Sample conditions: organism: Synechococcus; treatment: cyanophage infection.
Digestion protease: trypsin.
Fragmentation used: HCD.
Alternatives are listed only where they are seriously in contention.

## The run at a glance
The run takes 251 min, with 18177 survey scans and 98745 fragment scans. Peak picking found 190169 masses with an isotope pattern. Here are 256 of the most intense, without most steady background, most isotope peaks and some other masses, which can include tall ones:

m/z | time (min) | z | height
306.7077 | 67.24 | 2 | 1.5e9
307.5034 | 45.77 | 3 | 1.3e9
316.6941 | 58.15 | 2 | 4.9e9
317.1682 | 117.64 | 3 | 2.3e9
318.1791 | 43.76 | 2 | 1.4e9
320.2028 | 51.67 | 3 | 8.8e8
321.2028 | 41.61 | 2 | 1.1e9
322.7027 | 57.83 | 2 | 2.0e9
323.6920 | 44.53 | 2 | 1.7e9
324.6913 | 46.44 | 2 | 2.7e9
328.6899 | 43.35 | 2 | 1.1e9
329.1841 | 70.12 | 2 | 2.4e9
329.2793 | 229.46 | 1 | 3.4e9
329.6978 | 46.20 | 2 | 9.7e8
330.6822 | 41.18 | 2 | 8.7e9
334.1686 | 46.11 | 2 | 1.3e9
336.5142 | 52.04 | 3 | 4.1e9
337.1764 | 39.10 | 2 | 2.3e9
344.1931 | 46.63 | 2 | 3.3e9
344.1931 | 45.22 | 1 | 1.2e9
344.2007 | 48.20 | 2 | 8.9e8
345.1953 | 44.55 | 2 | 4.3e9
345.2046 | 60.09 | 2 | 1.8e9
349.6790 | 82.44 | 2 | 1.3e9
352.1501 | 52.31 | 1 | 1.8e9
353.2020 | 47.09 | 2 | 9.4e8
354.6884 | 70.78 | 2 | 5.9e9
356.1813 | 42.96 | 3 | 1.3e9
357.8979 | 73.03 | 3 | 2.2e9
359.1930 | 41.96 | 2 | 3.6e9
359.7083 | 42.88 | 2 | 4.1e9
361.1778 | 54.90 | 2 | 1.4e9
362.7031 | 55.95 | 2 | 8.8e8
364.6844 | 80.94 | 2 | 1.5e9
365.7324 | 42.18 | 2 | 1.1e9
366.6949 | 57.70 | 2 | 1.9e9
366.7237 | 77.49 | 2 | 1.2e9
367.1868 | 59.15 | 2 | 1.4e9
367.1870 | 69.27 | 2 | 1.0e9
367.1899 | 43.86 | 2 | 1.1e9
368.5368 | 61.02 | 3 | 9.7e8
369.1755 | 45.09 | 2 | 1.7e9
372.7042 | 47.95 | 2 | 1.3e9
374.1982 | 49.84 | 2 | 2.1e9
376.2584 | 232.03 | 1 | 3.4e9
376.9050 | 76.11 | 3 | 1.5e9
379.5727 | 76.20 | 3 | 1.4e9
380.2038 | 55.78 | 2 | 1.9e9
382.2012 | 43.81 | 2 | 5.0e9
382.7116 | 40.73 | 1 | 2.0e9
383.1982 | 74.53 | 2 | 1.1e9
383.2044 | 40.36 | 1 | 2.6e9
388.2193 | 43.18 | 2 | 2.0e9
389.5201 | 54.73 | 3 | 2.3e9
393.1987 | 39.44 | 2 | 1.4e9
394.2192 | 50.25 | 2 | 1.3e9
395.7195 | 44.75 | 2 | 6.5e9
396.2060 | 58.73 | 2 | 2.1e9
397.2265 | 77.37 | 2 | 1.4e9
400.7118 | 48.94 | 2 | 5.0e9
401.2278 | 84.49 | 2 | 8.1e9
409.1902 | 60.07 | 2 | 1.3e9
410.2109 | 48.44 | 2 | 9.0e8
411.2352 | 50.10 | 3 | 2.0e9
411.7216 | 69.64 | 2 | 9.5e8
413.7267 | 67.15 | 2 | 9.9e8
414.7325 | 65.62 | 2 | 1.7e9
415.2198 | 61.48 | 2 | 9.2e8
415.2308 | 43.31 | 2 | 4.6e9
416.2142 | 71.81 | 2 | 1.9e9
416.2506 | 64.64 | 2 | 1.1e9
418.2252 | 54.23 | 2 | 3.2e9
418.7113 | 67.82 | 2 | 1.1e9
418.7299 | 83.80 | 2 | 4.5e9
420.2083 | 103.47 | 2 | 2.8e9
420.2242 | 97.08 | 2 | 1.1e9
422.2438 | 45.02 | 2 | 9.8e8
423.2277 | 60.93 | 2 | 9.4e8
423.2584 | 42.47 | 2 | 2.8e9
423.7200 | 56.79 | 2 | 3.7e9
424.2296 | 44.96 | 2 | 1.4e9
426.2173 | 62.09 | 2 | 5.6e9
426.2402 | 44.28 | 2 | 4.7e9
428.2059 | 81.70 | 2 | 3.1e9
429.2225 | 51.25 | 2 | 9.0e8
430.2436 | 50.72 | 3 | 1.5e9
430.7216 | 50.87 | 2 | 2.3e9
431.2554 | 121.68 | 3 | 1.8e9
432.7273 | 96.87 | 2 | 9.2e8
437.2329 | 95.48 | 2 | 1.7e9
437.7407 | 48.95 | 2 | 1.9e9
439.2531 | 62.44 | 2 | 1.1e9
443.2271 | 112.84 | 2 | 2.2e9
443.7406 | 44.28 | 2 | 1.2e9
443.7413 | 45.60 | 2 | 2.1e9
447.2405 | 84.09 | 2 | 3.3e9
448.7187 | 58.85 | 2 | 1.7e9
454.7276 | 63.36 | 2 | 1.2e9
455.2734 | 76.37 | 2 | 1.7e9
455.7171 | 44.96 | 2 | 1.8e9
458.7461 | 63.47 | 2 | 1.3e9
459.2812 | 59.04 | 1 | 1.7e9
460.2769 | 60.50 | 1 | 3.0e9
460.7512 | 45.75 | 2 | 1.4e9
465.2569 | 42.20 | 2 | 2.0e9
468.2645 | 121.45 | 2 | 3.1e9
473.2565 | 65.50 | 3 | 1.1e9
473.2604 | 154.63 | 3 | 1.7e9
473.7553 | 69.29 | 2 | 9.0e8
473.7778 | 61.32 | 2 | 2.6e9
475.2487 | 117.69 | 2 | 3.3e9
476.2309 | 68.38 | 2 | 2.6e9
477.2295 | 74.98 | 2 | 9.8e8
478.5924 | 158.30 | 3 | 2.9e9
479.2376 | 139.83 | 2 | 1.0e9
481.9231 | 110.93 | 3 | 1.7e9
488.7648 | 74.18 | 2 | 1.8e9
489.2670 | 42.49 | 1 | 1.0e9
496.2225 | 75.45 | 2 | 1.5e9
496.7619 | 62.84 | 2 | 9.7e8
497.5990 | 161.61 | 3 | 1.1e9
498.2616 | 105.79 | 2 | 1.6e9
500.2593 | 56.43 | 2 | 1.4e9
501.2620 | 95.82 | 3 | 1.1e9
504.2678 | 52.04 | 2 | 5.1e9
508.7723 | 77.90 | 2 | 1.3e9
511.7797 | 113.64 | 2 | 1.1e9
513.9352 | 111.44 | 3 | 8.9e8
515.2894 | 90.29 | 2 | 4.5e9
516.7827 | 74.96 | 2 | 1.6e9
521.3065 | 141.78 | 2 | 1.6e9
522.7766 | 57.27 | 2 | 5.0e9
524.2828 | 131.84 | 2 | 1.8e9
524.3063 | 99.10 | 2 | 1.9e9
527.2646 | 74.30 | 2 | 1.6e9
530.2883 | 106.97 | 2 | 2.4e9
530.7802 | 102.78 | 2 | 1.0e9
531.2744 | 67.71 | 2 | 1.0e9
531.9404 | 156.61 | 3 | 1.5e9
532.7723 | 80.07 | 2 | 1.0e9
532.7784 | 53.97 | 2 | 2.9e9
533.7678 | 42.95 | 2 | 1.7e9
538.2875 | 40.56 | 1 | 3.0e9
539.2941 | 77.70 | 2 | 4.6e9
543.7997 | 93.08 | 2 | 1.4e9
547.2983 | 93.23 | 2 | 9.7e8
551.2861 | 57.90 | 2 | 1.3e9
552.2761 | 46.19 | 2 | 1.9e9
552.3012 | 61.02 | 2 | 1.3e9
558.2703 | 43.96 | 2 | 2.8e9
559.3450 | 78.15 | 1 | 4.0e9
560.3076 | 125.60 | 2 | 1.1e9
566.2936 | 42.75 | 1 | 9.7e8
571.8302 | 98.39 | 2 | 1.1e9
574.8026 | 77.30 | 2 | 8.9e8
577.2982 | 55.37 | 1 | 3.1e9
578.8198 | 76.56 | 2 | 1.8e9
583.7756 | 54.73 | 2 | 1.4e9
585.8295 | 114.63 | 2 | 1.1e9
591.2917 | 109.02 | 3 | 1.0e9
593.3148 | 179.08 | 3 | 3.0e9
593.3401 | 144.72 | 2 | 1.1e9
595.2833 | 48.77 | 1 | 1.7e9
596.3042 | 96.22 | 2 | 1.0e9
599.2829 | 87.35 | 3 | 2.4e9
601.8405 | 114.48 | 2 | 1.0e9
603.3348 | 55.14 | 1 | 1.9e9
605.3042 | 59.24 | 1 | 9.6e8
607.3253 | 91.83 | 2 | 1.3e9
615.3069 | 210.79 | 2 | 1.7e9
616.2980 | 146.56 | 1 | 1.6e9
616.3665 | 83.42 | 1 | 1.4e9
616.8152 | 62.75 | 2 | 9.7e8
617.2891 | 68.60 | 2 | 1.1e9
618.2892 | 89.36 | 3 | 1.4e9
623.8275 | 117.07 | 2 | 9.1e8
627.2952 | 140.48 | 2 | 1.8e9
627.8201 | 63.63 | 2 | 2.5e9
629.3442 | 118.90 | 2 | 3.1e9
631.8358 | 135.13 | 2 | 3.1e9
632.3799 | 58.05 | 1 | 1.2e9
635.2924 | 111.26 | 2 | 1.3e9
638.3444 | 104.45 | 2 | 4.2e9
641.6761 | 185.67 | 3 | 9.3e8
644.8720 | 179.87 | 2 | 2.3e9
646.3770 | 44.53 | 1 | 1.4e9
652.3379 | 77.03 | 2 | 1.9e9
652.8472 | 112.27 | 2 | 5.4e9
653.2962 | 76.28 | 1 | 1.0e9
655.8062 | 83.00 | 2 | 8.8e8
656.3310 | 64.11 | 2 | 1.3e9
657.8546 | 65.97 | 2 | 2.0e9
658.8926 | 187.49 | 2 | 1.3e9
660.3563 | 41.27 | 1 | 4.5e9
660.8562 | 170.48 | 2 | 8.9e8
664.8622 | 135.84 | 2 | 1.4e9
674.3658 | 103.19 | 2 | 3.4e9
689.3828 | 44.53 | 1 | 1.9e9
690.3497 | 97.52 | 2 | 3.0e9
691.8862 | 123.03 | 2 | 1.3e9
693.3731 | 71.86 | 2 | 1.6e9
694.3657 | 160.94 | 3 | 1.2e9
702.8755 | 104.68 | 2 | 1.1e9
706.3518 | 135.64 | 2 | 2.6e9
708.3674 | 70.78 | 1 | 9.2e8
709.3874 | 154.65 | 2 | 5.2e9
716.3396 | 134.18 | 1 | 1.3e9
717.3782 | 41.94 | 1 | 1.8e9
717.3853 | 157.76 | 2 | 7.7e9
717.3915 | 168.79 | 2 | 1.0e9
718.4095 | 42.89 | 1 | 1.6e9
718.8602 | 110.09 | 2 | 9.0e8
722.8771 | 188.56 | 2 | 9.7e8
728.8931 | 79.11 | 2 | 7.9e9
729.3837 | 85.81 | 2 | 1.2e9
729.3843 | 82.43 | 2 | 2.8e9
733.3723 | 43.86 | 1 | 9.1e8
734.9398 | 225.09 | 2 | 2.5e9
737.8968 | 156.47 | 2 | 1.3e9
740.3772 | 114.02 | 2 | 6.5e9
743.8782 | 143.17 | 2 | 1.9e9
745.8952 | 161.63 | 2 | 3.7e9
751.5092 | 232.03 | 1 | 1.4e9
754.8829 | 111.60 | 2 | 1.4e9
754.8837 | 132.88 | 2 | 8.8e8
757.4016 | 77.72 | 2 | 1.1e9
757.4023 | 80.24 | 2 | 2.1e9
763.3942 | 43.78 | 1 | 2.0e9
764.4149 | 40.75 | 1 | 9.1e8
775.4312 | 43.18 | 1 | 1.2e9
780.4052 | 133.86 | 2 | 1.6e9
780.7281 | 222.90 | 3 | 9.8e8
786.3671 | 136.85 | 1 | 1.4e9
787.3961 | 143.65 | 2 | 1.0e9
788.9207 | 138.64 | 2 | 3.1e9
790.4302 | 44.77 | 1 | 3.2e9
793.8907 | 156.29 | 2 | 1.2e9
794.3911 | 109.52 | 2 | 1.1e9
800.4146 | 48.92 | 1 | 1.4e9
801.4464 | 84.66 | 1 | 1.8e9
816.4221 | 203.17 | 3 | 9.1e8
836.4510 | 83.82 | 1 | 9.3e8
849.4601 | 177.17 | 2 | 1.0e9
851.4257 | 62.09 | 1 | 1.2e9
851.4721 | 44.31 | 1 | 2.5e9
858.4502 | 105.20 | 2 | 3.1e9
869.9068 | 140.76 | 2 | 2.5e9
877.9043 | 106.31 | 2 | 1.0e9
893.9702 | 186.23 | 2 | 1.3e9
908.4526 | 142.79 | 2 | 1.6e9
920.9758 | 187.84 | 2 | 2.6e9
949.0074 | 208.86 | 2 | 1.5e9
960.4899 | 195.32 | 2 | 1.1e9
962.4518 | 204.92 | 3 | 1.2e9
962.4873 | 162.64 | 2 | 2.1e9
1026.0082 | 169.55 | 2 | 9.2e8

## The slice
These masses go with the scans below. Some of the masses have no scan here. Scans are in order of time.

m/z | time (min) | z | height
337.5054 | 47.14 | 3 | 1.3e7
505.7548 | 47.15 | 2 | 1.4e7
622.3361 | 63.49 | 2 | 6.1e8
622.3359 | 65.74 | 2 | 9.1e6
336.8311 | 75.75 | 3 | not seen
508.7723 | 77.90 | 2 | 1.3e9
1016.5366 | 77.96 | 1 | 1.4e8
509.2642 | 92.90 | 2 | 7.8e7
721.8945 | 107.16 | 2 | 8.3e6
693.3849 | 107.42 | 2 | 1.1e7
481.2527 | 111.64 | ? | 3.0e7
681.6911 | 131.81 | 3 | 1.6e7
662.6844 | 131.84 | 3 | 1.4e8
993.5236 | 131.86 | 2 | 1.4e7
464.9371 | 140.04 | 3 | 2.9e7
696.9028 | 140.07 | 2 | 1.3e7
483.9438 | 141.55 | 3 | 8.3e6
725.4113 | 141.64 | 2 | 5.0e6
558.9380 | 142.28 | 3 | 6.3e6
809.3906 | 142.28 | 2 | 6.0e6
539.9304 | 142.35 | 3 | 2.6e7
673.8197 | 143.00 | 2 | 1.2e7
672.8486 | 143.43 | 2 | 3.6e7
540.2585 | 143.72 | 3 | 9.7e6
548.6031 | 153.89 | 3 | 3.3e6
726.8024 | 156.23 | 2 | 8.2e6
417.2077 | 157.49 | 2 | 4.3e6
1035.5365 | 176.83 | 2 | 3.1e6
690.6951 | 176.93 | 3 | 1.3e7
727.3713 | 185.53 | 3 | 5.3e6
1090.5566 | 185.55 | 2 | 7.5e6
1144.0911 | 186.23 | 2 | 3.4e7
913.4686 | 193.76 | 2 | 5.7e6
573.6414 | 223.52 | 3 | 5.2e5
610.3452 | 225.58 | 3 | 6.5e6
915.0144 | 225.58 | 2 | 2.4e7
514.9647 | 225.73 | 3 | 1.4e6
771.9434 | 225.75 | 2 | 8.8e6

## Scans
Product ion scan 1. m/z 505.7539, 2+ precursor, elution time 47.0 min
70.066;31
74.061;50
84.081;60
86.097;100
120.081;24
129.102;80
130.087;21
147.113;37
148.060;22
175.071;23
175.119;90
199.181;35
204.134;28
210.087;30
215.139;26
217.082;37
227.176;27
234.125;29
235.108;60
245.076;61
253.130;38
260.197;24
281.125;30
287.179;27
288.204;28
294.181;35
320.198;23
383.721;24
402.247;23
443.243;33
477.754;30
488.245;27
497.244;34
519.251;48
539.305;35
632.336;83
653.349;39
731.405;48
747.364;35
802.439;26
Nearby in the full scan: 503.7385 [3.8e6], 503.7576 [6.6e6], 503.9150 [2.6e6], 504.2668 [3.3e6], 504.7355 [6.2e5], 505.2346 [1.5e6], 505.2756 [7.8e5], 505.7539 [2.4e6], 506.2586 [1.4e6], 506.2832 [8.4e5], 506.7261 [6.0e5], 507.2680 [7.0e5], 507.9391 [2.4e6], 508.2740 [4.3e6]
Peak identities: 86.097 imm. L/I | 175.119 y1 | 217.082 a2 | 245.076 b2 | 383.721 y6^2 | 402.247 y3 | 497.244 parent-NH3^2 | 539.305 y4 | 653.349 y5
Peptide call: DELNHQVR
Conf.: high

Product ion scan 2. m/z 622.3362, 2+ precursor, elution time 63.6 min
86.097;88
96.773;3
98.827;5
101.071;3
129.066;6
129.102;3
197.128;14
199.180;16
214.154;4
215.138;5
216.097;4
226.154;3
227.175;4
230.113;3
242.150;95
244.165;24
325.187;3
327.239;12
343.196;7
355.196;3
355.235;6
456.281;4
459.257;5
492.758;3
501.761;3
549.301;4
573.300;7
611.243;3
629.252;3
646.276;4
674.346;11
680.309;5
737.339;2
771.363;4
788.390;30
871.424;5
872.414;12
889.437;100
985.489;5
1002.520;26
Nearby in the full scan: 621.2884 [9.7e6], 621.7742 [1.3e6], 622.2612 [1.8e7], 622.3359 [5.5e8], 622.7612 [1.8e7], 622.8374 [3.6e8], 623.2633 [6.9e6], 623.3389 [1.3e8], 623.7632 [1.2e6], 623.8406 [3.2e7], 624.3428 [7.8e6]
Peak identities: 86.097 imm. L/I | 101.071 a2 | 129.066 b2 | 129.102 y1-H2O | 197.128 internal IT-H2O | 199.180 internal LI-CO | 214.154 a3 | 215.138 internal IT | 216.097 internal TN | 226.154 y2-H2O | 227.175 internal LI | 242.150 b3 | 244.165 y2 | 327.239 a4 | 355.196 y3-NH3 | 355.235 b4 | 456.281 b5 | 459.257 y4 | 492.758 y9-H2O^2 | 501.761 y9^2 | 549.301 y10-H2O^2 | 573.300 y5 | 674.346 y6 | 771.363 y7-NH3 | 788.390 y7 | 871.424 y8-H2O | 872.414 y8-NH3 | 889.437 y8 | 985.489 y9-NH3 | 1002.520 y9
Peptide call: GALITNTNSQPK
Conf.: high

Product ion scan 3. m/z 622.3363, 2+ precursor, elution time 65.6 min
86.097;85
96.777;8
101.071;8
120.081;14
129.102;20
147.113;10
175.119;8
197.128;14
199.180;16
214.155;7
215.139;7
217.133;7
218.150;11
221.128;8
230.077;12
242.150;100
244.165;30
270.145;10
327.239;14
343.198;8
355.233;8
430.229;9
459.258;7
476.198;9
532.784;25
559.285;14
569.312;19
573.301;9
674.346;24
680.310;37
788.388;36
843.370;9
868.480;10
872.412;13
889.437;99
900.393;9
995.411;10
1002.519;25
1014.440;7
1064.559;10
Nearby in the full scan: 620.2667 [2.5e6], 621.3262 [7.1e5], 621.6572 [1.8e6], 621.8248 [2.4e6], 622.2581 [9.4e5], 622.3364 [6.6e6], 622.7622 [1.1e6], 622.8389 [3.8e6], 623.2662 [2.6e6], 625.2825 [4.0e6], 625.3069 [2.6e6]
Same precursor as scan 2, but 2 min later. The peaks in common include scan 2's b4, y2, y4, y5, y6, y7, y8 and y9.
Peak identities: 86.097 imm. L/I | 101.071 a2 | 129.102 y1-H2O | 147.113 y1 | 197.128 internal IT-H2O | 214.155 a3 | 215.139 internal IT | 242.150 b3 | 244.165 y2 | 327.239 a4 | 355.233 b4 | 430.229 internal ITNT | 459.258 y4 | 573.301 y5 | 674.346 y6 | 788.388 y7 | 872.412 y8-NH3 | 889.437 y8 | 1002.519 y9
Peptide call: GALITNTNSQPK
Conf.: high

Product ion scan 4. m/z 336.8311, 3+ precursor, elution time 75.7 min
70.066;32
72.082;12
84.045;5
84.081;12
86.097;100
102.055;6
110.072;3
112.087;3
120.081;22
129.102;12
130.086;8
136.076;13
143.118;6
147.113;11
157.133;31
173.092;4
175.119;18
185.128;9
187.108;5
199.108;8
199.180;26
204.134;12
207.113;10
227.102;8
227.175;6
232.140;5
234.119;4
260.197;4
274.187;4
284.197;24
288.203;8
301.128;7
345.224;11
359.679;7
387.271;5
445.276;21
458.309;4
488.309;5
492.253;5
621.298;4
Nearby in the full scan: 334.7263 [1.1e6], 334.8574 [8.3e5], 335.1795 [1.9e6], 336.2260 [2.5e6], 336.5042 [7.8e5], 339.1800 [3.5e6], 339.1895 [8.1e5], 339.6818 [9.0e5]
Peak identities: no ion series assigned
Peptide call: no peptide assigned

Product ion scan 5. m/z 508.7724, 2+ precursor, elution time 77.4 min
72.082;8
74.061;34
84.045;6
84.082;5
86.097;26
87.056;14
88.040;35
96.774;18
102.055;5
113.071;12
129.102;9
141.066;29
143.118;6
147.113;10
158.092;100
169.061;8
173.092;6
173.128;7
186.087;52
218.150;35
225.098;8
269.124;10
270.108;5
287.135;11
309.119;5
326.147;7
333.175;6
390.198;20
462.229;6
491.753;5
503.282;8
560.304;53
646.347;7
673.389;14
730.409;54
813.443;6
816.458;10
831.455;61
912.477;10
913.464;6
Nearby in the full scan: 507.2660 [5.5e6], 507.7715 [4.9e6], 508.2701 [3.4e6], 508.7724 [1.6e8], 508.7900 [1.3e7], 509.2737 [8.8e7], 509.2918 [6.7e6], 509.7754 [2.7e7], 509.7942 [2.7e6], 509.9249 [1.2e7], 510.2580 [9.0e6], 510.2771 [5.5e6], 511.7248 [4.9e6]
Peak identities: 74.061 imm. T | 84.082 imm. K-NH3 | 86.097 imm. L/I | 87.056 a1 | 88.040 imm. D | 129.102 y1-H2O | 147.113 y1 | 158.092 a2 | 169.061 b2-NH3 | 173.092 internal AT | 186.087 b2 | 218.150 y2 | 269.124 b3-H2O | 270.108 b3-NH3 | 287.135 b3 | 326.147 b4-H2O | 333.175 y3 | 390.198 y4 | 503.282 y5 | 560.304 y6 | 673.389 y7 | 730.409 y8 | 813.443 y9-H2O | 831.455 y9
Peptide call: NATGLGLGDAK
Conf.: high

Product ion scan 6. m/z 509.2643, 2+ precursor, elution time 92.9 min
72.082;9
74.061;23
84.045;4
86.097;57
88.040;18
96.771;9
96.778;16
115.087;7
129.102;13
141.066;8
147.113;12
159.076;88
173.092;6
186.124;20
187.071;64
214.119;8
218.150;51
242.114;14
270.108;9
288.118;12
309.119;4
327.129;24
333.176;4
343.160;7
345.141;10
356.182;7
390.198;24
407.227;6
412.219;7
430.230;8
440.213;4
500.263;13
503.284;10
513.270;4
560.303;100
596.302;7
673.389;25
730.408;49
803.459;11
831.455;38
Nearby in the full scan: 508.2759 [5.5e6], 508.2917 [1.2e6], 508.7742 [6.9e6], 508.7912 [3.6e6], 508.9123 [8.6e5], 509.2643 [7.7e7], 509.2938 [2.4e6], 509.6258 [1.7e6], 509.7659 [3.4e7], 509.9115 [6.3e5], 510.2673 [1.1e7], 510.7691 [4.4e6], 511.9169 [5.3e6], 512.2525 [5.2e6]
Compared with scan 5, this peptide measures about 0.98 Da heavier. Shared peaks include that scan's y2, y3, y4, y5, y6, y7, y8 and y9. Moved by the same mass: scan 5's b2 to 187.071, b3 to 288.118.
Peak identities: 74.061 imm. T | 86.097 imm. L/I | 88.040 a1 | 129.102 y1-H2O | 147.113 y1 | 159.076 a2 | 173.092 internal AT | 187.071 b2 | 218.150 y2 | 270.108 b3-H2O | 288.118 b3 | 327.129 b4-H2O | 333.176 y3 | 343.160 internal GLGD | 345.141 b4 | 390.198 y4 | 407.227 y9-H2O^2 | 440.213 b5-H2O | 500.263 parent-H2O^2 | 503.284 y5 | 560.303 y6 | 673.389 y7 | 730.408 y8 | 831.455 y9
Peptide call: N[Deamidated]ATGLGLGDAK
Conf.: high

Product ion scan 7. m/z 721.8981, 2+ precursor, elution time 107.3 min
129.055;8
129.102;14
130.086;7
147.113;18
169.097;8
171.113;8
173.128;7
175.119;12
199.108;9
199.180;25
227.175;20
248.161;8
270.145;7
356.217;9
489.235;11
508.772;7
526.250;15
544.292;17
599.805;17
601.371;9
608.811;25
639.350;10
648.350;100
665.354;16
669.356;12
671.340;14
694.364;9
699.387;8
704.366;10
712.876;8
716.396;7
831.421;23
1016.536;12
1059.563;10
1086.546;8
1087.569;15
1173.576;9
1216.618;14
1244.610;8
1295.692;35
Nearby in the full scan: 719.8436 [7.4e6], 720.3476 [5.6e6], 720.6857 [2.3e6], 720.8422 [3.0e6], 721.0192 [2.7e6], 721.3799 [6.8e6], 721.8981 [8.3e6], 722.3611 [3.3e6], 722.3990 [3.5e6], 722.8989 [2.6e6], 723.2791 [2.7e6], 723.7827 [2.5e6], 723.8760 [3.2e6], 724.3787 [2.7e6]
Peak identities: 175.119 y1 | 199.180 a2 | 227.175 b2 | 356.217 b3 | 508.772 y8^2 | 544.292 y9^2 | 599.805 y10-H2O^2 | 601.371 y5 | 608.811 y10^2 | 665.354 y11^2 | 716.396 y6 | 831.421 y7 | 1016.536 y8 | 1087.569 y9 | 1216.618 y10
Peptide call: LLEAK[Carbamidomethyl]DDALIER
Conf.: fairly high

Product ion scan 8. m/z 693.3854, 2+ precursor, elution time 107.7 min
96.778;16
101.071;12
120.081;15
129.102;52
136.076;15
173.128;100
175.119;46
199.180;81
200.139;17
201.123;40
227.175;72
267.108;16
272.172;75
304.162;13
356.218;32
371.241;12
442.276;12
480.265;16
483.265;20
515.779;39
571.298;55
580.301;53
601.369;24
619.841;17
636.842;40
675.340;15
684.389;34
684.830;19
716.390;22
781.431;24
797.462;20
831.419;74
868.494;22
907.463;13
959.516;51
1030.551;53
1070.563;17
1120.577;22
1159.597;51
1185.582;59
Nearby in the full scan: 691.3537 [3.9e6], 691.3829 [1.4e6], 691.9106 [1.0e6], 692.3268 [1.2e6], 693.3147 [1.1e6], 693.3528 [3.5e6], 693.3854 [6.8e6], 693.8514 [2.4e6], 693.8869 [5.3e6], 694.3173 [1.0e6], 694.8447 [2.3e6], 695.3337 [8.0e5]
Compared with scan 7, the neutral mass is about 57.03 Da lighter. Recurring here: scan 7's b2, b3, y1, y5, y6 and y7. Shifted by that mass, divided by the ion's charge: that scan's y8 to 959.516, y8^2 to 480.265, y9 to 1030.551, y9^2 to 515.779, y10 to 1159.597.
Peak identities: 175.119 y1 | 199.180 a2 | 200.139 internal AK | 227.175 b2 | 304.162 y2 | 356.218 b3 | 480.265 y8^2 | 515.779 y9^2 | 571.298 y10-H2O^2 | 580.301 y10^2 | 601.369 y5 | 636.842 y11^2 | 716.390 y6 | 831.419 y7 | 959.516 y8 | 1030.551 y9 | 1159.597 y10
Peptide call: LLEAKDDALIER
Conf.: high

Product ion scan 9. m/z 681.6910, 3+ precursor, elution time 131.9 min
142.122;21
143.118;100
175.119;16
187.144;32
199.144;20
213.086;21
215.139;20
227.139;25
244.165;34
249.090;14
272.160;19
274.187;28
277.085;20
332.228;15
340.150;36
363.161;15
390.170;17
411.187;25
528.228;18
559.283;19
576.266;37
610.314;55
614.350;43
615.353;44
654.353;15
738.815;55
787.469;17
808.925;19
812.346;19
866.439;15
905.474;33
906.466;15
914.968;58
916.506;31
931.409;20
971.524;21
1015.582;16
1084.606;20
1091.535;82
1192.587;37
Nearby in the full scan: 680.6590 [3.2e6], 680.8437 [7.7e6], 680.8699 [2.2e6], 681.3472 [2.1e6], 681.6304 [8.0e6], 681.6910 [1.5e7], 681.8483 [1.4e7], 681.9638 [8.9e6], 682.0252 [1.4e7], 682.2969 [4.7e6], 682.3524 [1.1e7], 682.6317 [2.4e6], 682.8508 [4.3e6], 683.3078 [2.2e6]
Peak identities: 187.144 a2 | 215.139 b2 | 332.228 y2 | 528.228 internal PDSID | 610.314 y16^3 | 787.469 y6 | 808.925 y14^2 | 866.439 y15^2 | 914.968 y16^2 | 916.506 y7 | 1015.582 y8
Peptide call: LTPDSIDQSAVEDQVIK[Carbamidomethyl]K
Conf.: very low

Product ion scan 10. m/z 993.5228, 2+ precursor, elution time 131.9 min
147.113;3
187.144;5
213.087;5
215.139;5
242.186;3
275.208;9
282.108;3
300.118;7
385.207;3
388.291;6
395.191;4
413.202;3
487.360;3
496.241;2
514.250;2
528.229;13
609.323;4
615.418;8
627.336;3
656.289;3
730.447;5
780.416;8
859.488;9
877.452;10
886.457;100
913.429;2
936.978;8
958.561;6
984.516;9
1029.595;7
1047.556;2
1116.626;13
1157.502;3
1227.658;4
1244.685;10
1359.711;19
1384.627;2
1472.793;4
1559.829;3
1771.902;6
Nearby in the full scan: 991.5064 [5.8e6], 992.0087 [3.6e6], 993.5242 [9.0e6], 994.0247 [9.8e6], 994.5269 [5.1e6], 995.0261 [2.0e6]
Peak identities: 147.113 y1 | 187.144 a2 | 213.087 internal PD | 215.139 b2 | 242.186 internal IK | 275.208 y2 | 282.108 internal PDS-H2O | 300.118 internal PDS | 388.291 y3 | 413.202 internal PDSI | 487.360 y4 | 496.241 b5-H2O | 514.250 b5 | 528.229 internal PDSID | 609.323 b6-H2O | 615.418 y5 | 627.336 b6 | 656.289 internal PDSIDQ | 730.447 y6 | 780.416 y14^2 | 859.488 y7 | 877.452 y16-H2O^2 | 886.457 y16^2 | 936.978 y17^2 | 958.561 y8 | 984.516 parent-H2O^2 | 1029.595 y9 | 1116.626 y10 | 1227.658 y11-NH3 | 1244.685 y11 | 1359.711 y12 | 1472.793 y13 | 1559.829 y14 | 1771.902 y16
Peptide call: LTPDSIDQSAVEDQVIKK
Conf.: high

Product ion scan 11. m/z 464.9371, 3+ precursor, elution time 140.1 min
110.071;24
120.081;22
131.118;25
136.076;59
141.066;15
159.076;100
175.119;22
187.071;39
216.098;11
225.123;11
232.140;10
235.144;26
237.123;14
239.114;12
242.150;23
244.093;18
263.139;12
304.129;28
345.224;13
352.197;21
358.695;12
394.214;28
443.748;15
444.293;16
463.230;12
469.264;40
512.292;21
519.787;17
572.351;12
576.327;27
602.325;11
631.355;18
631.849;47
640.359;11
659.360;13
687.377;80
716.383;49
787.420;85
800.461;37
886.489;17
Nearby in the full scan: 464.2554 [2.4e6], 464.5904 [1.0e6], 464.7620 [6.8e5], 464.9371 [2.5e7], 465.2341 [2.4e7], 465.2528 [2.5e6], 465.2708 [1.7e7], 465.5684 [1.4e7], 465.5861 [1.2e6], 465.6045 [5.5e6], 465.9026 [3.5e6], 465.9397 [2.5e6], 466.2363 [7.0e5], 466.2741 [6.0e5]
Peak identities: 110.071 imm. H | 175.119 y1 | 225.123 b2-NH3 | 232.140 y2 | 242.150 b2 | 244.093 internal GAD | 345.224 y3 | 352.197 internal LTH | 444.293 y4 | 469.264 y9^2 | 519.787 y10^2 | 576.327 y11^2 | 631.355 y12-H2O^2 | 631.849 y12-NH3^2 | 640.359 y12^2 | 687.377 y7 | 800.461 y8
Peptide call: IQLTHLGADVIGR
Conf.: high

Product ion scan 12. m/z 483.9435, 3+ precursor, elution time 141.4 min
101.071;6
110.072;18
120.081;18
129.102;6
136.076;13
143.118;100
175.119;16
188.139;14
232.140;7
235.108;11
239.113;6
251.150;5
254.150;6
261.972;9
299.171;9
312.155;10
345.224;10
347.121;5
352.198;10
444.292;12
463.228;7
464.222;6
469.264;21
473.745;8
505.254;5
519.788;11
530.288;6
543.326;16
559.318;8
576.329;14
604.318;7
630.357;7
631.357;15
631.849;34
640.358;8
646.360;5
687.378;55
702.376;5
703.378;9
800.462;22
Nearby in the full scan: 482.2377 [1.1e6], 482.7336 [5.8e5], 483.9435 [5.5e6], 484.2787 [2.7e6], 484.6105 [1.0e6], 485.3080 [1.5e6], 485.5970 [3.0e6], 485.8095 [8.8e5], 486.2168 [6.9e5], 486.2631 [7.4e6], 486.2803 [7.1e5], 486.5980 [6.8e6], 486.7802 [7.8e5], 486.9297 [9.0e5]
Relative to scan 11, this peptide measures about 57.02 Da heavier. The peaks in common include scan 11's y3, y4, y7, y8, y9^2, y10^2, y11^2 and y12^2. Shifted by that mass: scan 11's b2 to 299.171.
Peak identities: 101.071 imm. Q | 110.072 imm. H | 143.118 a1 | 175.119 y1 | 232.140 y2 | 239.113 internal TH | 251.150 internal HL | 299.171 b2 | 345.224 y3 | 352.198 internal LTH | 444.292 y4 | 469.264 y9^2 | 519.788 y10^2 | 559.318 y5 | 576.329 y11^2 | 630.357 y6 | 631.357 y12-H2O^2 | 631.849 y12-NH3^2 | 640.358 y12^2 | 687.378 y7 | 800.462 y8
Peptide call: [Carbamidomethyl]-IQLTHLGADVIGR
Conf.: fairly high

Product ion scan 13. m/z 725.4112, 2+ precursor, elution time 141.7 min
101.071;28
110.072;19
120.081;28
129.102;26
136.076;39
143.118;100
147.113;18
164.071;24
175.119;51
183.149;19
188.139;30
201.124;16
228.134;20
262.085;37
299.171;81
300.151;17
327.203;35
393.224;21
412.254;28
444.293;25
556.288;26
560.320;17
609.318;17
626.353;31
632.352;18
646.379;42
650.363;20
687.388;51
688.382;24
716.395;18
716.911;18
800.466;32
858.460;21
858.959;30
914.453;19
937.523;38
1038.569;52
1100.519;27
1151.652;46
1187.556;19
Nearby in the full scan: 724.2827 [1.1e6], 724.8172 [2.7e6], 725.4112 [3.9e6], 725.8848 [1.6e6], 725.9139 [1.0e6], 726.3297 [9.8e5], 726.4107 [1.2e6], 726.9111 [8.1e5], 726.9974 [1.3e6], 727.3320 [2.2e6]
The same neutral mass as scan 12, at another charge and at about the same time. Shared peaks include scan 12's b2, y1, y4 and y8.
Peak identities: 101.071 imm. Q | 110.072 imm. H | 143.118 a1 | 175.119 y1 | 299.171 b2 | 412.254 b3 | 444.293 y4 | 632.352 b5-H2O | 650.363 b5 | 800.466 y8 | 937.523 y9 | 1038.569 y10 | 1151.652 y11
Peptide call: [Carbamidomethyl]-IQLTHLGADVIGR
Conf.: medium

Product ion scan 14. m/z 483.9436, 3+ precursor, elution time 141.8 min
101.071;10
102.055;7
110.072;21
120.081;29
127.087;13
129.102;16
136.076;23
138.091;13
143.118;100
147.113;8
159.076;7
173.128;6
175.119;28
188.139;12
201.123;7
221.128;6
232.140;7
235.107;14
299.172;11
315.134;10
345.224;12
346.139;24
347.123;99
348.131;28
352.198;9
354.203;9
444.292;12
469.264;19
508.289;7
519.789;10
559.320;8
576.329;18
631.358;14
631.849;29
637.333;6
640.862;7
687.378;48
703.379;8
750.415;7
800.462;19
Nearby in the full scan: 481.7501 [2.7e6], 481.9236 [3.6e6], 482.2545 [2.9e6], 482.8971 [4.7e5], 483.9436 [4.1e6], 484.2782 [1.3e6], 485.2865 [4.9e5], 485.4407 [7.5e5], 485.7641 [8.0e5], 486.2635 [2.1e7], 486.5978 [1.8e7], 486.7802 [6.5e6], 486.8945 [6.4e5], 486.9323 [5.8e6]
The same precursor as scan 12 and at about the same time. Shared peaks include that scan's y3, y4, y5, y7, y8, y9^2, y10^2 and y11^2.
Peak identities: 101.071 imm. Q | 110.072 imm. H | 143.118 a1 | 175.119 y1 | 232.140 y2 | 299.172 b2 | 345.224 y3 | 352.198 internal LTH | 444.292 y4 | 469.264 y9^2 | 519.789 y10^2 | 559.320 y5 | 576.329 y11^2 | 631.358 y12-H2O^2 | 631.849 y12-NH3^2 | 687.378 y7 | 800.462 y8
Peptide call: [Carbamidomethyl]-IQLTHLGADVIGR
Conf.: medium

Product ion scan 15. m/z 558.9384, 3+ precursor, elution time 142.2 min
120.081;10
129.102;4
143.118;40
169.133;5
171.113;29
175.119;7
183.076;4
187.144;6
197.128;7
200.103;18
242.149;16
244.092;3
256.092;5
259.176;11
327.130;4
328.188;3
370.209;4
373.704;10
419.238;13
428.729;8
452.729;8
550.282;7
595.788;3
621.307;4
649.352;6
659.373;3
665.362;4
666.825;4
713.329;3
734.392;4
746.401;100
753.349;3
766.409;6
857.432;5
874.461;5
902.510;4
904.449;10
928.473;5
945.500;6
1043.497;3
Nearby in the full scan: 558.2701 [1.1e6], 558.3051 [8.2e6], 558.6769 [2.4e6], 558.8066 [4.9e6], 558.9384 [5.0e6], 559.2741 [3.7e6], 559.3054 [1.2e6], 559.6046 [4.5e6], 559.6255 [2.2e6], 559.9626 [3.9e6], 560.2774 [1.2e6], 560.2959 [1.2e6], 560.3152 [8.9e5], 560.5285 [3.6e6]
Peak identities: 120.081 imm. F | 143.118 a1 | 171.113 b1 | 175.119 y1 | 244.092 internal GDA | 595.788 y10^2 | 621.307 y5 | 666.825 y12^2 | 734.392 y6 | 928.473 y8 | 1043.497 y9
Peptide call: [Carbamidomethyl]-LGDAAFDGHLNFNAR
Conf.: low
Other contenders: LGD[Carbamidomethyl]AAFDGHLNFNAR, very low
The peaks do not settle the modification site.

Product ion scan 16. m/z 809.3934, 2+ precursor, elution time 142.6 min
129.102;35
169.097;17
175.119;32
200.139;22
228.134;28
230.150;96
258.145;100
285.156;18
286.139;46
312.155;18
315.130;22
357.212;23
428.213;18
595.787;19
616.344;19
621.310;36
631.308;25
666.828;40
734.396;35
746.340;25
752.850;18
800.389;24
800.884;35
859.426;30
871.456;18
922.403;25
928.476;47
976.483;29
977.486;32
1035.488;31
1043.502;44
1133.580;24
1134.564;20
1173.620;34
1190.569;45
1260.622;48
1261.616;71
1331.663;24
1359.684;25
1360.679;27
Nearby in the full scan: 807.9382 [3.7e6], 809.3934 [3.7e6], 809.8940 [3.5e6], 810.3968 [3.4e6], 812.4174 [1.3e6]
Peak identities: 175.119 y1 | 200.139 internal LN-CO | 228.134 internal LN | 258.145 a3 | 286.139 b3 | 315.130 internal GDAA | 428.213 b5 | 595.787 y10^2 | 621.310 y5 | 631.308 y11^2 | 666.828 y12^2 | 734.396 y6 | 752.850 y14^2 | 800.389 parent-H2O^2 | 800.884 parent-NH3^2 | 871.456 y7 | 928.476 y8 | 1043.502 y9 | 1190.569 y10 | 1261.616 y11
Peptide call: LGDAAFDGHLNFNAR
Conf.: high

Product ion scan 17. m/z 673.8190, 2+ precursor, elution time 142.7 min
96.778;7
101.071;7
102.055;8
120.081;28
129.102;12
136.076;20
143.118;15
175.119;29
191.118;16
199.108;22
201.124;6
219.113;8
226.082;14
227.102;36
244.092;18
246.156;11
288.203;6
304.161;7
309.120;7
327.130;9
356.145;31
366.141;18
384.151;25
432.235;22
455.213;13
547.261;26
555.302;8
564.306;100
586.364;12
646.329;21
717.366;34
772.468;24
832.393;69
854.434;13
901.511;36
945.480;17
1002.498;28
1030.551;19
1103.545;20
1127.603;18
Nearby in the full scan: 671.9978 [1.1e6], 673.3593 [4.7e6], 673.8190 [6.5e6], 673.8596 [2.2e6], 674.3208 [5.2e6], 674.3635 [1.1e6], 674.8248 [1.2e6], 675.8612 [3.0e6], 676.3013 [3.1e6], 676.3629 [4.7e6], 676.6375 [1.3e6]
Peak identities: 102.055 a1 | 175.119 y1 | 226.082 b2-H2O | 244.092 b2 | 246.156 y2 | 327.130 b3-H2O | 384.151 b4-H2O | 432.235 y3 | 547.261 y4 | 646.329 y5 | 717.366 y6 | 832.393 y7 | 945.480 y8 | 1002.498 y9 | 1103.545 y10
Peptide call: ENTGLDAVDWAR
Conf.: high

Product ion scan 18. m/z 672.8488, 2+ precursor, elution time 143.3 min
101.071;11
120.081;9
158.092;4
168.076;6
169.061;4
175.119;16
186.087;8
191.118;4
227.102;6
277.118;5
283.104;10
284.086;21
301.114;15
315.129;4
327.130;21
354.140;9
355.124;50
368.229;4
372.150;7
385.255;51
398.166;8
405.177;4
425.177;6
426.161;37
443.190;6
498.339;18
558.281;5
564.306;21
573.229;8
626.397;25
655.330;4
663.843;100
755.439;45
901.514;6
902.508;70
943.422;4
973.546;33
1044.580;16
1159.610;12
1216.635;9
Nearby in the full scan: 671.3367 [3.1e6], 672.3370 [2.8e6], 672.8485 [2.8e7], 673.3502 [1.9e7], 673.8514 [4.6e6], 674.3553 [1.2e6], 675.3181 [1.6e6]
Peak identities: 101.071 a1 | 120.081 imm. F | 158.092 a2 | 168.076 b2-H2O | 169.061 b2-NH3 | 175.119 y1 | 186.087 b2 | 277.118 internal FE | 283.104 b3-H2O | 284.086 b3-NH3 | 301.114 b3 | 315.129 internal GDAA | 354.140 b4-H2O | 355.124 b4-NH3 | 368.229 y3-NH3 | 372.150 b4 | 385.255 y3 | 405.177 internal FEQ | 425.177 b5-H2O | 426.161 b5-NH3 | 443.190 b5 | 498.339 y4 | 573.229 b6-NH3 | 626.397 y5 | 663.843 parent-H2O^2 | 755.439 y6 | 902.508 y7 | 943.422 b9-NH3 | 973.546 y8 | 1044.580 y9 | 1159.610 y10 | 1216.635 y11
Peptide call: QGDAAFEQLPIR
Conf.: high

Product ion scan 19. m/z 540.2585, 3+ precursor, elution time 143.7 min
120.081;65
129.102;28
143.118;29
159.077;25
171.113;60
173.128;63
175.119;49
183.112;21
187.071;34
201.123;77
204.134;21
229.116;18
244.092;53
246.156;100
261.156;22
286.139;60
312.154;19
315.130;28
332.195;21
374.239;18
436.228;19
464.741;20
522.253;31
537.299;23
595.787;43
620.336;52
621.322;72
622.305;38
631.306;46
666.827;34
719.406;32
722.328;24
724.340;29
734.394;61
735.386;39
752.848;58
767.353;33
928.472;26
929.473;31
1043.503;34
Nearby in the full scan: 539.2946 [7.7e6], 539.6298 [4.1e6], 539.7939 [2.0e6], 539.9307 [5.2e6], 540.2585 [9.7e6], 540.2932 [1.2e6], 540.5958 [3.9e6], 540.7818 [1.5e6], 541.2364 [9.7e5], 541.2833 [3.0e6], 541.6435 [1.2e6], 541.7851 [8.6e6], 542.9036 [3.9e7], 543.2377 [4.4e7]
Peak identities: 120.081 imm. F | 143.118 a2 | 159.077 internal DA-CO | 171.113 b2 | 175.119 y1 | 187.071 internal DA | 244.092 internal GDA | 246.156 y2 | 286.139 b3 | 315.130 internal GDAA | 436.228 y7^2 | 464.741 y8^2 | 522.253 y9^2 | 595.787 y10^2 | 622.305 y11-H2O^2 | 631.306 y11^2 | 666.827 y12^2 | 722.328 b14^2 | 724.340 y13^2 | 734.394 y6 | 752.848 y14^2 | 928.472 y8 | 929.473 y8 isotope | 1043.503 y9
Peptide call: LGDAAFDGHLNFNAR as its M+1 isotope
Conf.: fairly high

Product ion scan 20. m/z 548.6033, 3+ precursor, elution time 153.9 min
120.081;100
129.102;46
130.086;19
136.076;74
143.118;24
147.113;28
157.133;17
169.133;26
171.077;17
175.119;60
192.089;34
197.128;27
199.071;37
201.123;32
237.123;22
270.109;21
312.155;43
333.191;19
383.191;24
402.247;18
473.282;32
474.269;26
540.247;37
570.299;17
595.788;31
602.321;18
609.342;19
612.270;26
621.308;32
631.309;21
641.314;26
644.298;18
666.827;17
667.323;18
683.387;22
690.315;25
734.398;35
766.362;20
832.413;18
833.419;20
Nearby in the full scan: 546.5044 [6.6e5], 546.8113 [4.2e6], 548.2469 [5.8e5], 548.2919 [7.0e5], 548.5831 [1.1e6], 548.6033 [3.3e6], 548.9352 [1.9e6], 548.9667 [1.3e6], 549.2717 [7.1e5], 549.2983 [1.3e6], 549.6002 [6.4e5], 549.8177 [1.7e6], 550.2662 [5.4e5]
Compared with scan 16, the neutral mass is about 26.02 Da heavier. Recurring here: that scan's y1, y5, y6, y10^2, y11^2 and y12^2. Shifted by that mass: that scan's b3 to 312.155.
Peak identities: 120.081 imm. F | 169.133 a2 | 175.119 y1 | 197.128 b2 | 312.155 b3 | 383.191 b4 | 595.788 y10^2 | 621.308 y5 | 631.309 y11^2 | 666.827 y12^2 | 667.323 y12^2 isotope | 734.398 y6
Peptide call: [Delta:H(2)C(2)]-LGDAAFDGHLNFNAR
Conf.: fairly high

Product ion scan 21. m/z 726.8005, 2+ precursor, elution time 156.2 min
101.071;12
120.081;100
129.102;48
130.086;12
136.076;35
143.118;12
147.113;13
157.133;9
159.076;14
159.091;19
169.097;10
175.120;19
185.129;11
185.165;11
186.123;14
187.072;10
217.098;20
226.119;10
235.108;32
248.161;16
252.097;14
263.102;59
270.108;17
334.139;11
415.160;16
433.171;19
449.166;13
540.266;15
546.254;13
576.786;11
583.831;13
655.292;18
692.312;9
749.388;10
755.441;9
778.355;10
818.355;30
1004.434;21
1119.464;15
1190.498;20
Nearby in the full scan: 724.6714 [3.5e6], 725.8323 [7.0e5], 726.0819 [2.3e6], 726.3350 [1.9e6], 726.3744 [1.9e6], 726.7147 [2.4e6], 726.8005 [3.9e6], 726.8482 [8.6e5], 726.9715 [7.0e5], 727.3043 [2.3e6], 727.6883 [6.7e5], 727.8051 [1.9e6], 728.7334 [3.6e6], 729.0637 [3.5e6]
Peak identities: 120.081 imm. F | 129.102 y1-H2O | 130.086 y1-NH3 | 136.076 imm. Y | 147.113 y1 | 159.076 internal DA-CO | 159.091 imm. W | 187.072 internal DA | 235.108 a2 | 248.161 y2 | 263.102 b2 | 334.139 b3 | 449.166 b4 | 540.266 y4 | 655.292 y5 | 818.355 y6 | 1004.434 y7 | 1119.464 y8 | 1190.498 y9
Peptide call: FDADWYDYETK
Conf.: high

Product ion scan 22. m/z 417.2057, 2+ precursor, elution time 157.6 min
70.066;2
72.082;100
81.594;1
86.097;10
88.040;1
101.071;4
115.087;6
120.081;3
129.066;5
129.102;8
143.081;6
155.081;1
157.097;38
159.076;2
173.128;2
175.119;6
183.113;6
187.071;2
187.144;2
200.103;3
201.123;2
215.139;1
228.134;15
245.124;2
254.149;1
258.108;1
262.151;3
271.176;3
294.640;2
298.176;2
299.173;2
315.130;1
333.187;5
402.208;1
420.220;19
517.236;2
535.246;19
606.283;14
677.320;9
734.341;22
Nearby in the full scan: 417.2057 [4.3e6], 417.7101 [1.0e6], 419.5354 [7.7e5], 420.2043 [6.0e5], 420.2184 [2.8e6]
Peak identities: 72.082 imm. V | 88.040 imm. D | 101.071 internal GA-CO | 115.087 internal AA-CO | 129.066 internal GA | 129.102 a2 | 143.081 internal AA | 157.097 b2 | 159.076 internal SA | 175.119 y1 | 187.071 internal AD | 200.103 internal GAA | 228.134 b3 | 245.124 y2-NH3 | 258.108 internal AAD | 262.151 y2 | 271.176 a4 | 294.640 y6-H2O^2 | 299.173 b4 | 315.130 internal GAAD | 333.187 y3 | 402.208 y4-H2O | 420.220 y4 | 517.236 y5-H2O | 535.246 y5 | 606.283 y6 | 677.320 y7 | 734.341 y8
Peptide call: VGAADSASR
Conf.: fairly high

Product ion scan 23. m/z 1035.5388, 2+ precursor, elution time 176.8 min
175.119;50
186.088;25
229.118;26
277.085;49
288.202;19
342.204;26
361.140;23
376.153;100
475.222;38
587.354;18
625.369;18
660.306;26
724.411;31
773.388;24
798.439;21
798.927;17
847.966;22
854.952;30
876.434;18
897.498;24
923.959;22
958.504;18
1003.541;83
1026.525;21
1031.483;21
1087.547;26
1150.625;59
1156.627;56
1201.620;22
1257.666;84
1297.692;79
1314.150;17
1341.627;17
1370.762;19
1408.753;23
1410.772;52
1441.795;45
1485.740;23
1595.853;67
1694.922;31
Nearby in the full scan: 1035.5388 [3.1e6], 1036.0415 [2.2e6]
Peak identities: 175.119 y1 | 186.088 internal GQ | 229.118 internal EV | 277.085 b2 | 288.202 y2 | 376.153 b3 | 475.222 b4 | 587.354 y5 | 660.306 b6 | 724.411 y6 | 773.388 b7 | 798.439 y14^2 | 847.966 y15^2 | 897.498 y16^2 | 1003.541 parent-CH4SO^2 | 1026.525 parent-H2O^2 | 1150.625 y10 | 1297.692 y11 | 1410.772 y12 | 1595.853 y14 | 1694.922 y15
Peptide call: M[Oxidation]EVVGQLFDPTLHEAVLR
Conf.: high

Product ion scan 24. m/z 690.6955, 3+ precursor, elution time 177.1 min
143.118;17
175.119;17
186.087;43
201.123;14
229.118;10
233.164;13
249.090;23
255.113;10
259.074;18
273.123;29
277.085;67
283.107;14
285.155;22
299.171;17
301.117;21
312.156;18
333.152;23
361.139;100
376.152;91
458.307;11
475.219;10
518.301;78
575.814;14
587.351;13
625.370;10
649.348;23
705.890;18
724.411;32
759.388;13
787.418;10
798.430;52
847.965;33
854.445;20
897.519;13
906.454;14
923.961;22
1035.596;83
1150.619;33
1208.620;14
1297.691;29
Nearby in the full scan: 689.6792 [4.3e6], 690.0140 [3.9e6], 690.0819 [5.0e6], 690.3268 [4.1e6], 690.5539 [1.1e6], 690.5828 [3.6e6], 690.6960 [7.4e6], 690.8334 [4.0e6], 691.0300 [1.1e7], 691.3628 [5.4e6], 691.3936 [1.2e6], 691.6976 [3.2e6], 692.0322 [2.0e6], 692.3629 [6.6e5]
The same neutral mass as scan 23, at another charge and at about the same time. Recurring here: scan 23's b4, y1, y5, y6, y10, y11, y14^2 and y15^2.
Peak identities: 175.119 y1 | 186.087 internal GQ | 201.123 internal EV-CO | 229.118 internal EV | 249.090 a2 | 259.074 b2-H2O | 277.085 b2 | 285.155 internal VGQ | 299.171 internal GQL | 312.156 b3-CH4SO | 376.152 b3 | 458.307 y4 | 475.219 b4 | 518.301 y9^2 | 575.814 y10^2 | 587.351 y5 | 649.348 y11^2 | 705.890 y12^2 | 724.411 y6 | 798.430 y14^2 | 847.965 y15^2 | 1035.596 y9 | 1150.619 y10 | 1297.691 y11
Peptide call: M[Oxidation]EVVGQLFDPTLHEAVLR
Conf.: high

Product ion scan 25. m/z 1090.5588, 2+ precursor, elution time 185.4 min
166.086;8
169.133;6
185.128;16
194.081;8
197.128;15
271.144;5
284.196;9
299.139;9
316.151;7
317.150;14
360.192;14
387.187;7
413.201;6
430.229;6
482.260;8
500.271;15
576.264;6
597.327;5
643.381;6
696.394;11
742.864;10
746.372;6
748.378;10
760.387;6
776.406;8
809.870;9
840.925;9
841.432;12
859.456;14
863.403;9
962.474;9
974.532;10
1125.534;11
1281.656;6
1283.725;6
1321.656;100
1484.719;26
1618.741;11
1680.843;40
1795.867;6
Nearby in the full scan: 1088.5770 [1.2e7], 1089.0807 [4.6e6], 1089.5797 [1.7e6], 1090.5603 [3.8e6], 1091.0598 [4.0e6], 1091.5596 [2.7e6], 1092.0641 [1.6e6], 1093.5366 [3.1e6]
Peak identities: 169.133 internal PV-CO | 185.128 b2 | 197.128 internal PV | 284.196 b3 | 316.151 internal VTD | 360.192 internal PVY | 387.187 internal AVTD | 413.201 internal VTDP | 482.260 b5-H2O | 500.271 b5 | 597.327 b6 | 696.394 b7 | 742.864 y13^2 | 748.378 y7 | 840.925 y15^2 | 841.432 y15^2 isotope | 859.456 b8 | 863.403 y8 | 962.474 y9 | 1125.534 y10 | 1321.656 y12 | 1484.719 y13 | 1680.843 y15 | 1795.867 y16
Peptide call: IAVTDPVYPVYVDTNVMAGR
Conf.: high

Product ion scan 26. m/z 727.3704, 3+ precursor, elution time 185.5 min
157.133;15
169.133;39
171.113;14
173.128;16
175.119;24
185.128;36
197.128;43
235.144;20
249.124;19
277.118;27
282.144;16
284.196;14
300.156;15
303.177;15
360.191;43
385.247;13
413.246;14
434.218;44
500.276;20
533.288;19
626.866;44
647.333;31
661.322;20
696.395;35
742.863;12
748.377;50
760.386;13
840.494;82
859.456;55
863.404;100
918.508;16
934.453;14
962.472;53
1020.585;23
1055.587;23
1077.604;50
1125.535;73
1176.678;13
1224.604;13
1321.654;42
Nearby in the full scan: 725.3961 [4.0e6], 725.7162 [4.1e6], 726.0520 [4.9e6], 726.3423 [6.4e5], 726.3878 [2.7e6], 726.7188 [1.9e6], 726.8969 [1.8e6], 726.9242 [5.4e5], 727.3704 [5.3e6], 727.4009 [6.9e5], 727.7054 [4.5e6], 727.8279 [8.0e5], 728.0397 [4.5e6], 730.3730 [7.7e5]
The same neutral mass as scan 25, at another charge and at about the same time. Recurring here: scan 25's b7, b8, y7, y8, y9, y10, y12 and y13^2.
Peak identities: 157.133 a2 | 169.133 internal PV-CO | 171.113 internal AV | 175.119 y1 | 185.128 b2 | 197.128 internal PV | 284.196 b3 | 303.177 y3 | 360.191 internal PVY | 385.247 b4 | 434.218 y4 | 500.276 b5 | 533.288 y5 | 647.333 y6 | 696.395 b7 | 742.863 y13^2 | 748.377 y7 | 859.456 b8 | 863.404 y8 | 962.472 y9 | 1055.587 b10 | 1125.535 y10 | 1224.604 y11 | 1321.654 y12
Peptide call: IAVTDPVYPVYVDTNVMAGR
Conf.: high

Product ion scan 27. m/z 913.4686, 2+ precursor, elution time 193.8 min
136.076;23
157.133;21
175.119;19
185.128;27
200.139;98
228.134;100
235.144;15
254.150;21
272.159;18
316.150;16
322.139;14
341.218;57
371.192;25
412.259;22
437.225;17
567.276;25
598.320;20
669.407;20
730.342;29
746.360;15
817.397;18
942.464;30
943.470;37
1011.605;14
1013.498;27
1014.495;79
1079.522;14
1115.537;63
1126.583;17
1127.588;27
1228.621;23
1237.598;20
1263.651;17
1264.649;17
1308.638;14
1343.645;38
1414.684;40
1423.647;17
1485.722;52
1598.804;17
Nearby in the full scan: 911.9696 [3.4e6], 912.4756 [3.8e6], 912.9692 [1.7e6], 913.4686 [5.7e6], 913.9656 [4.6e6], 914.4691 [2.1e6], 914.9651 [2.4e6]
Peak identities: 136.076 imm. Y | 157.133 internal IA-CO | 185.128 internal IA | 200.139 a2 | 228.134 b2 | 254.150 internal ITG-H2O | 272.159 internal ITG | 316.150 y3-NH3 | 341.218 b3 | 371.192 internal IAAD | 412.259 b4 | 567.276 y5 | 598.320 b6 | 730.342 y6 | 1014.495 y9 | 1115.537 y10 | 1228.621 y11 | 1343.645 y12 | 1414.684 y13 | 1485.722 y14 | 1598.804 y15
Peptide call: NIIAADITGNIYSFDAK
Conf.: high

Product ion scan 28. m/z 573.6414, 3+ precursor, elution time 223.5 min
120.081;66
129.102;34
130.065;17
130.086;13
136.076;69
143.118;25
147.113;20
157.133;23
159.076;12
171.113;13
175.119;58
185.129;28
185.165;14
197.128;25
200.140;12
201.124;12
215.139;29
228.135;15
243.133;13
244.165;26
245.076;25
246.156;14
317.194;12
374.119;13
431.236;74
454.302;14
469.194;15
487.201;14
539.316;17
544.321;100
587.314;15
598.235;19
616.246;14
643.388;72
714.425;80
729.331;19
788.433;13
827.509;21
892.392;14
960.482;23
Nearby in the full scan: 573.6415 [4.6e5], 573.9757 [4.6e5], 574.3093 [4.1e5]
Peak identities: 136.076 imm. Y | 143.118 internal AV-CO | 157.133 internal LA-CO | 171.113 internal AV | 175.119 y1 | 185.129 internal LA | 200.140 internal LN-CO | 215.139 a2 | 228.135 internal LN | 243.133 b2 | 245.076 internal DE | 246.156 y2 | 317.194 y3 | 374.119 internal DEE | 431.236 y4 | 469.194 b4-H2O | 487.201 b4 | 544.321 y5 | 598.235 b5-H2O | 616.246 b5 | 643.388 y6 | 714.425 y7 | 729.331 b6 | 827.509 y8 | 892.392 b7
Peptide call: EIDEELYLAVLNAAR
Conf.: fairly high

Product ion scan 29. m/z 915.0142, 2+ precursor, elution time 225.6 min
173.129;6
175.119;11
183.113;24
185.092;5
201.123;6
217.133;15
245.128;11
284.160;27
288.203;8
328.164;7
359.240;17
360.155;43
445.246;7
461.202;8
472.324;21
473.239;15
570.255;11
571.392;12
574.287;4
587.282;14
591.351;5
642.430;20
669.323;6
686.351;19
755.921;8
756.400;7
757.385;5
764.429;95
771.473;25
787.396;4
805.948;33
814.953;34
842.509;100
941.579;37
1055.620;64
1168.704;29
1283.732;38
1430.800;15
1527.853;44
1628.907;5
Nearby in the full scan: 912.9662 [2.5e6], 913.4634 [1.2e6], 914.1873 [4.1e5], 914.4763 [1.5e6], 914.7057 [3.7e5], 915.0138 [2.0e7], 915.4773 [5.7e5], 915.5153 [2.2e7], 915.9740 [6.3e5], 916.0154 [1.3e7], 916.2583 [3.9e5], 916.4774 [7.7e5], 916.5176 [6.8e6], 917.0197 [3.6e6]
Peak identities: 173.129 a2 | 175.119 y1 | 183.113 b2-H2O | 201.123 b2 | 217.133 internal PF-CO | 245.128 internal PF | 284.160 b3-H2O | 288.203 y2 | 359.240 y3 | 360.155 internal PFD | 461.202 internal TPFD | 472.324 y4 | 473.239 internal PFDL | 571.392 y5 | 587.282 internal PFDLN | 642.430 y6 | 686.351 internal PFDLNV | 755.921 y14-NH3^2 | 764.429 y14^2 | 771.473 y7 | 805.948 y15-H2O^2 | 814.953 y15^2 | 842.509 y8 | 941.579 y9 | 1055.620 y10 | 1168.704 y11 | 1283.732 y12 | 1430.800 y13 | 1527.853 y14 | 1628.907 y15
Peptide call: VTTPFDLNVAEAVLALR
Conf.: high

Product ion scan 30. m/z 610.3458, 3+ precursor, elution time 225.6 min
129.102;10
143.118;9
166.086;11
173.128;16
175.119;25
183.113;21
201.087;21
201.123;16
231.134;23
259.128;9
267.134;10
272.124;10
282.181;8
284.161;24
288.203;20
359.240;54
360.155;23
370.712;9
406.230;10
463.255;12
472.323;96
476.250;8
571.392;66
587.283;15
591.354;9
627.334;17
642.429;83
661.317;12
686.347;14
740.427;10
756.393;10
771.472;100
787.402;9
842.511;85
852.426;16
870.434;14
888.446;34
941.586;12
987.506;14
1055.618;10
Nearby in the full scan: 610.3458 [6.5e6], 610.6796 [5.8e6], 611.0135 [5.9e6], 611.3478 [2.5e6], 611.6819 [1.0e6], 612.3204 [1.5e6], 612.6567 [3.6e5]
The same neutral mass as scan 29, in a different charge state and at about the same time. Shared peaks include that scan's y2, y3, y4, y5, y6, y7, y8 and y10.
Peak identities: 173.128 a2 | 175.119 y1 | 183.113 b2-H2O | 201.087 internal AE | 201.123 b2 | 272.124 internal AEA | 284.161 b3-H2O | 288.203 y2 | 359.240 y3 | 360.155 internal PFD | 472.323 y4 | 571.392 y5 | 587.283 internal PFDLN | 642.429 y6 | 661.317 b6 | 686.347 internal PFDLNV | 756.393 b7-H2O | 771.472 y7 | 842.511 y8 | 870.434 b8-H2O | 888.446 b8 | 987.506 b9 | 1055.618 y10
Peptide call: VTTPFDLNVAEAVLALR
Conf.: high

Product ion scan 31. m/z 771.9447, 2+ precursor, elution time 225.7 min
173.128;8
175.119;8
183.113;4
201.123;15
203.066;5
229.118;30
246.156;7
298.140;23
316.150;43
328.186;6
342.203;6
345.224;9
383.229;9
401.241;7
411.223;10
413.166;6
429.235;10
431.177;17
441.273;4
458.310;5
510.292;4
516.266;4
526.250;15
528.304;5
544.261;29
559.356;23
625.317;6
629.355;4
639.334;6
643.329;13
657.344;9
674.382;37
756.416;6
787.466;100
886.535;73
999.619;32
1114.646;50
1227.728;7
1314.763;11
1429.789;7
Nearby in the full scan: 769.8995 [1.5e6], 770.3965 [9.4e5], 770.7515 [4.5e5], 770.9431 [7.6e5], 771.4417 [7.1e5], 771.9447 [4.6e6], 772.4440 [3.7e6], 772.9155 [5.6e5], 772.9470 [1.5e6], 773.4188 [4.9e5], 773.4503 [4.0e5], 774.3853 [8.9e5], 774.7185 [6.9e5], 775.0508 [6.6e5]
Peak identities: 175.119 y1 | 201.123 a2 | 203.066 internal DS | 229.118 b2 | 246.156 y2 | 298.140 b3-H2O | 316.150 b3 | 328.186 internal DLV | 342.203 internal LDL | 345.224 y3 | 401.241 a4 | 411.223 b4-H2O | 429.235 b4 | 431.177 internal DSLD | 441.273 internal LDLV | 458.310 y4 | 516.266 a5 | 526.250 b5-H2O | 544.261 b5 | 559.356 y5 | 629.355 a6 | 639.334 b6-H2O | 657.344 b6 | 674.382 y6 | 756.416 b7 | 787.466 y7 | 886.535 y8 | 999.619 y9 | 1114.646 y10 | 1227.728 y11 | 1314.763 y12 | 1429.789 y13
Peptide call: IDSLDLVIDTIVAR
Conf.: high

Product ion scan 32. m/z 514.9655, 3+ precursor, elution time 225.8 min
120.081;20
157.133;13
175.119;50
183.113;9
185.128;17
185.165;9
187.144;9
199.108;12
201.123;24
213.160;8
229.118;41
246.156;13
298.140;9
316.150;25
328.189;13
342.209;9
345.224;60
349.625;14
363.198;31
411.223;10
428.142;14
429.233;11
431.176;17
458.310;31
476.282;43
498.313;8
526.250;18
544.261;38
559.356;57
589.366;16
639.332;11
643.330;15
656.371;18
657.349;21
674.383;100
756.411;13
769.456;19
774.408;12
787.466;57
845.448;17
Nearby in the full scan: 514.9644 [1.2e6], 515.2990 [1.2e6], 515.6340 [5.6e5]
Same neutral mass as scan 31, at another charge and at about the same time. The peaks in common include scan 31's b7, y1, y2, y3, y4, y5, y6 and y7.
Peak identities: 175.119 y1 | 185.165 internal LV-CO | 201.123 a2 | 213.160 internal LV | 229.118 b2 | 246.156 y2 | 298.140 b3-H2O | 316.150 b3 | 345.224 y3 | 411.223 b4-H2O | 429.233 b4 | 431.176 internal DSLD | 458.310 y4 | 526.250 b5-H2O | 544.261 b5 | 559.356 y5 | 639.332 b6-H2O | 656.371 y6-H2O | 657.349 b6 | 674.383 y6 | 756.411 b7 | 769.456 y7-H2O | 787.466 y7
Peptide call: IDSLDLVIDTIVAR
Conf.: high

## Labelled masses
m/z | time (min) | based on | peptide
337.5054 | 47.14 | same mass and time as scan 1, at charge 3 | DELNHQVR
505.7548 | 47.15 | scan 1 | DELNHQVR
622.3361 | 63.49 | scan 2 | GALITNTNSQPK
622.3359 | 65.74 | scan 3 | GALITNTNSQPK
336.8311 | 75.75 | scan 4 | no label
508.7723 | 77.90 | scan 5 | NATGLGLGDAK
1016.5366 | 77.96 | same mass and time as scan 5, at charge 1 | NATGLGLGDAK
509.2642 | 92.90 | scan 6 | N[Deamidated]ATGLGLGDAK
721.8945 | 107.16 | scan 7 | LLEAK[Carbamidomethyl]DDALIER
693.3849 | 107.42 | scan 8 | LLEAKDDALIER
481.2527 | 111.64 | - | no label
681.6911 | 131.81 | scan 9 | LTPDSIDQSAVEDQVIK[Carbamidomethyl]K (only a guess)
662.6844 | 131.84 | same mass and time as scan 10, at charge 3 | LTPDSIDQSAVEDQVIKK
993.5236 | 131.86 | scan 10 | LTPDSIDQSAVEDQVIKK
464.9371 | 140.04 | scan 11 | IQLTHLGADVIGR
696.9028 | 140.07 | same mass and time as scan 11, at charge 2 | IQLTHLGADVIGR
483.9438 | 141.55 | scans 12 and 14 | [Carbamidomethyl]-IQLTHLGADVIGR
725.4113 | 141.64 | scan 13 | [Carbamidomethyl]-IQLTHLGADVIGR (uncertain)
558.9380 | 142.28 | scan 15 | [Carbamidomethyl]-LGDAAFDGHLNFNAR (uncertain)
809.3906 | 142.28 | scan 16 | LGDAAFDGHLNFNAR
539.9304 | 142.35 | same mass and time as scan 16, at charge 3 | LGDAAFDGHLNFNAR
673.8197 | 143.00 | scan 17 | ENTGLDAVDWAR
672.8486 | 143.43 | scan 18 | QGDAAFEQLPIR
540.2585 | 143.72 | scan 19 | LGDAAFDGHLNFNAR as its M+1 isotope
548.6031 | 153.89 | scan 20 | [Delta:H(2)C(2)]-LGDAAFDGHLNFNAR
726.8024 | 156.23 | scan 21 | FDADWYDYETK
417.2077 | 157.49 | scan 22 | VGAADSASR
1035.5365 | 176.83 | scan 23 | M[Oxidation]EVVGQLFDPTLHEAVLR
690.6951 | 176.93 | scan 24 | M[Oxidation]EVVGQLFDPTLHEAVLR
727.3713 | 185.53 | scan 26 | IAVTDPVYPVYVDTNVMAGR
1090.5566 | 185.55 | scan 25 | IAVTDPVYPVYVDTNVMAGR
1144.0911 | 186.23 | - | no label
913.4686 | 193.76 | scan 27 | NIIAADITGNIYSFDAK
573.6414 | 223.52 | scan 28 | EIDEELYLAVLNAAR
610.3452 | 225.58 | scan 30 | VTTPFDLNVAEAVLALR
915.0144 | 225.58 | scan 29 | VTTPFDLNVAEAVLALR
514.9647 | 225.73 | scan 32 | IDSLDLVIDTIVAR
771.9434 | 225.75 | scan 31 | IDSLDLVIDTIVAR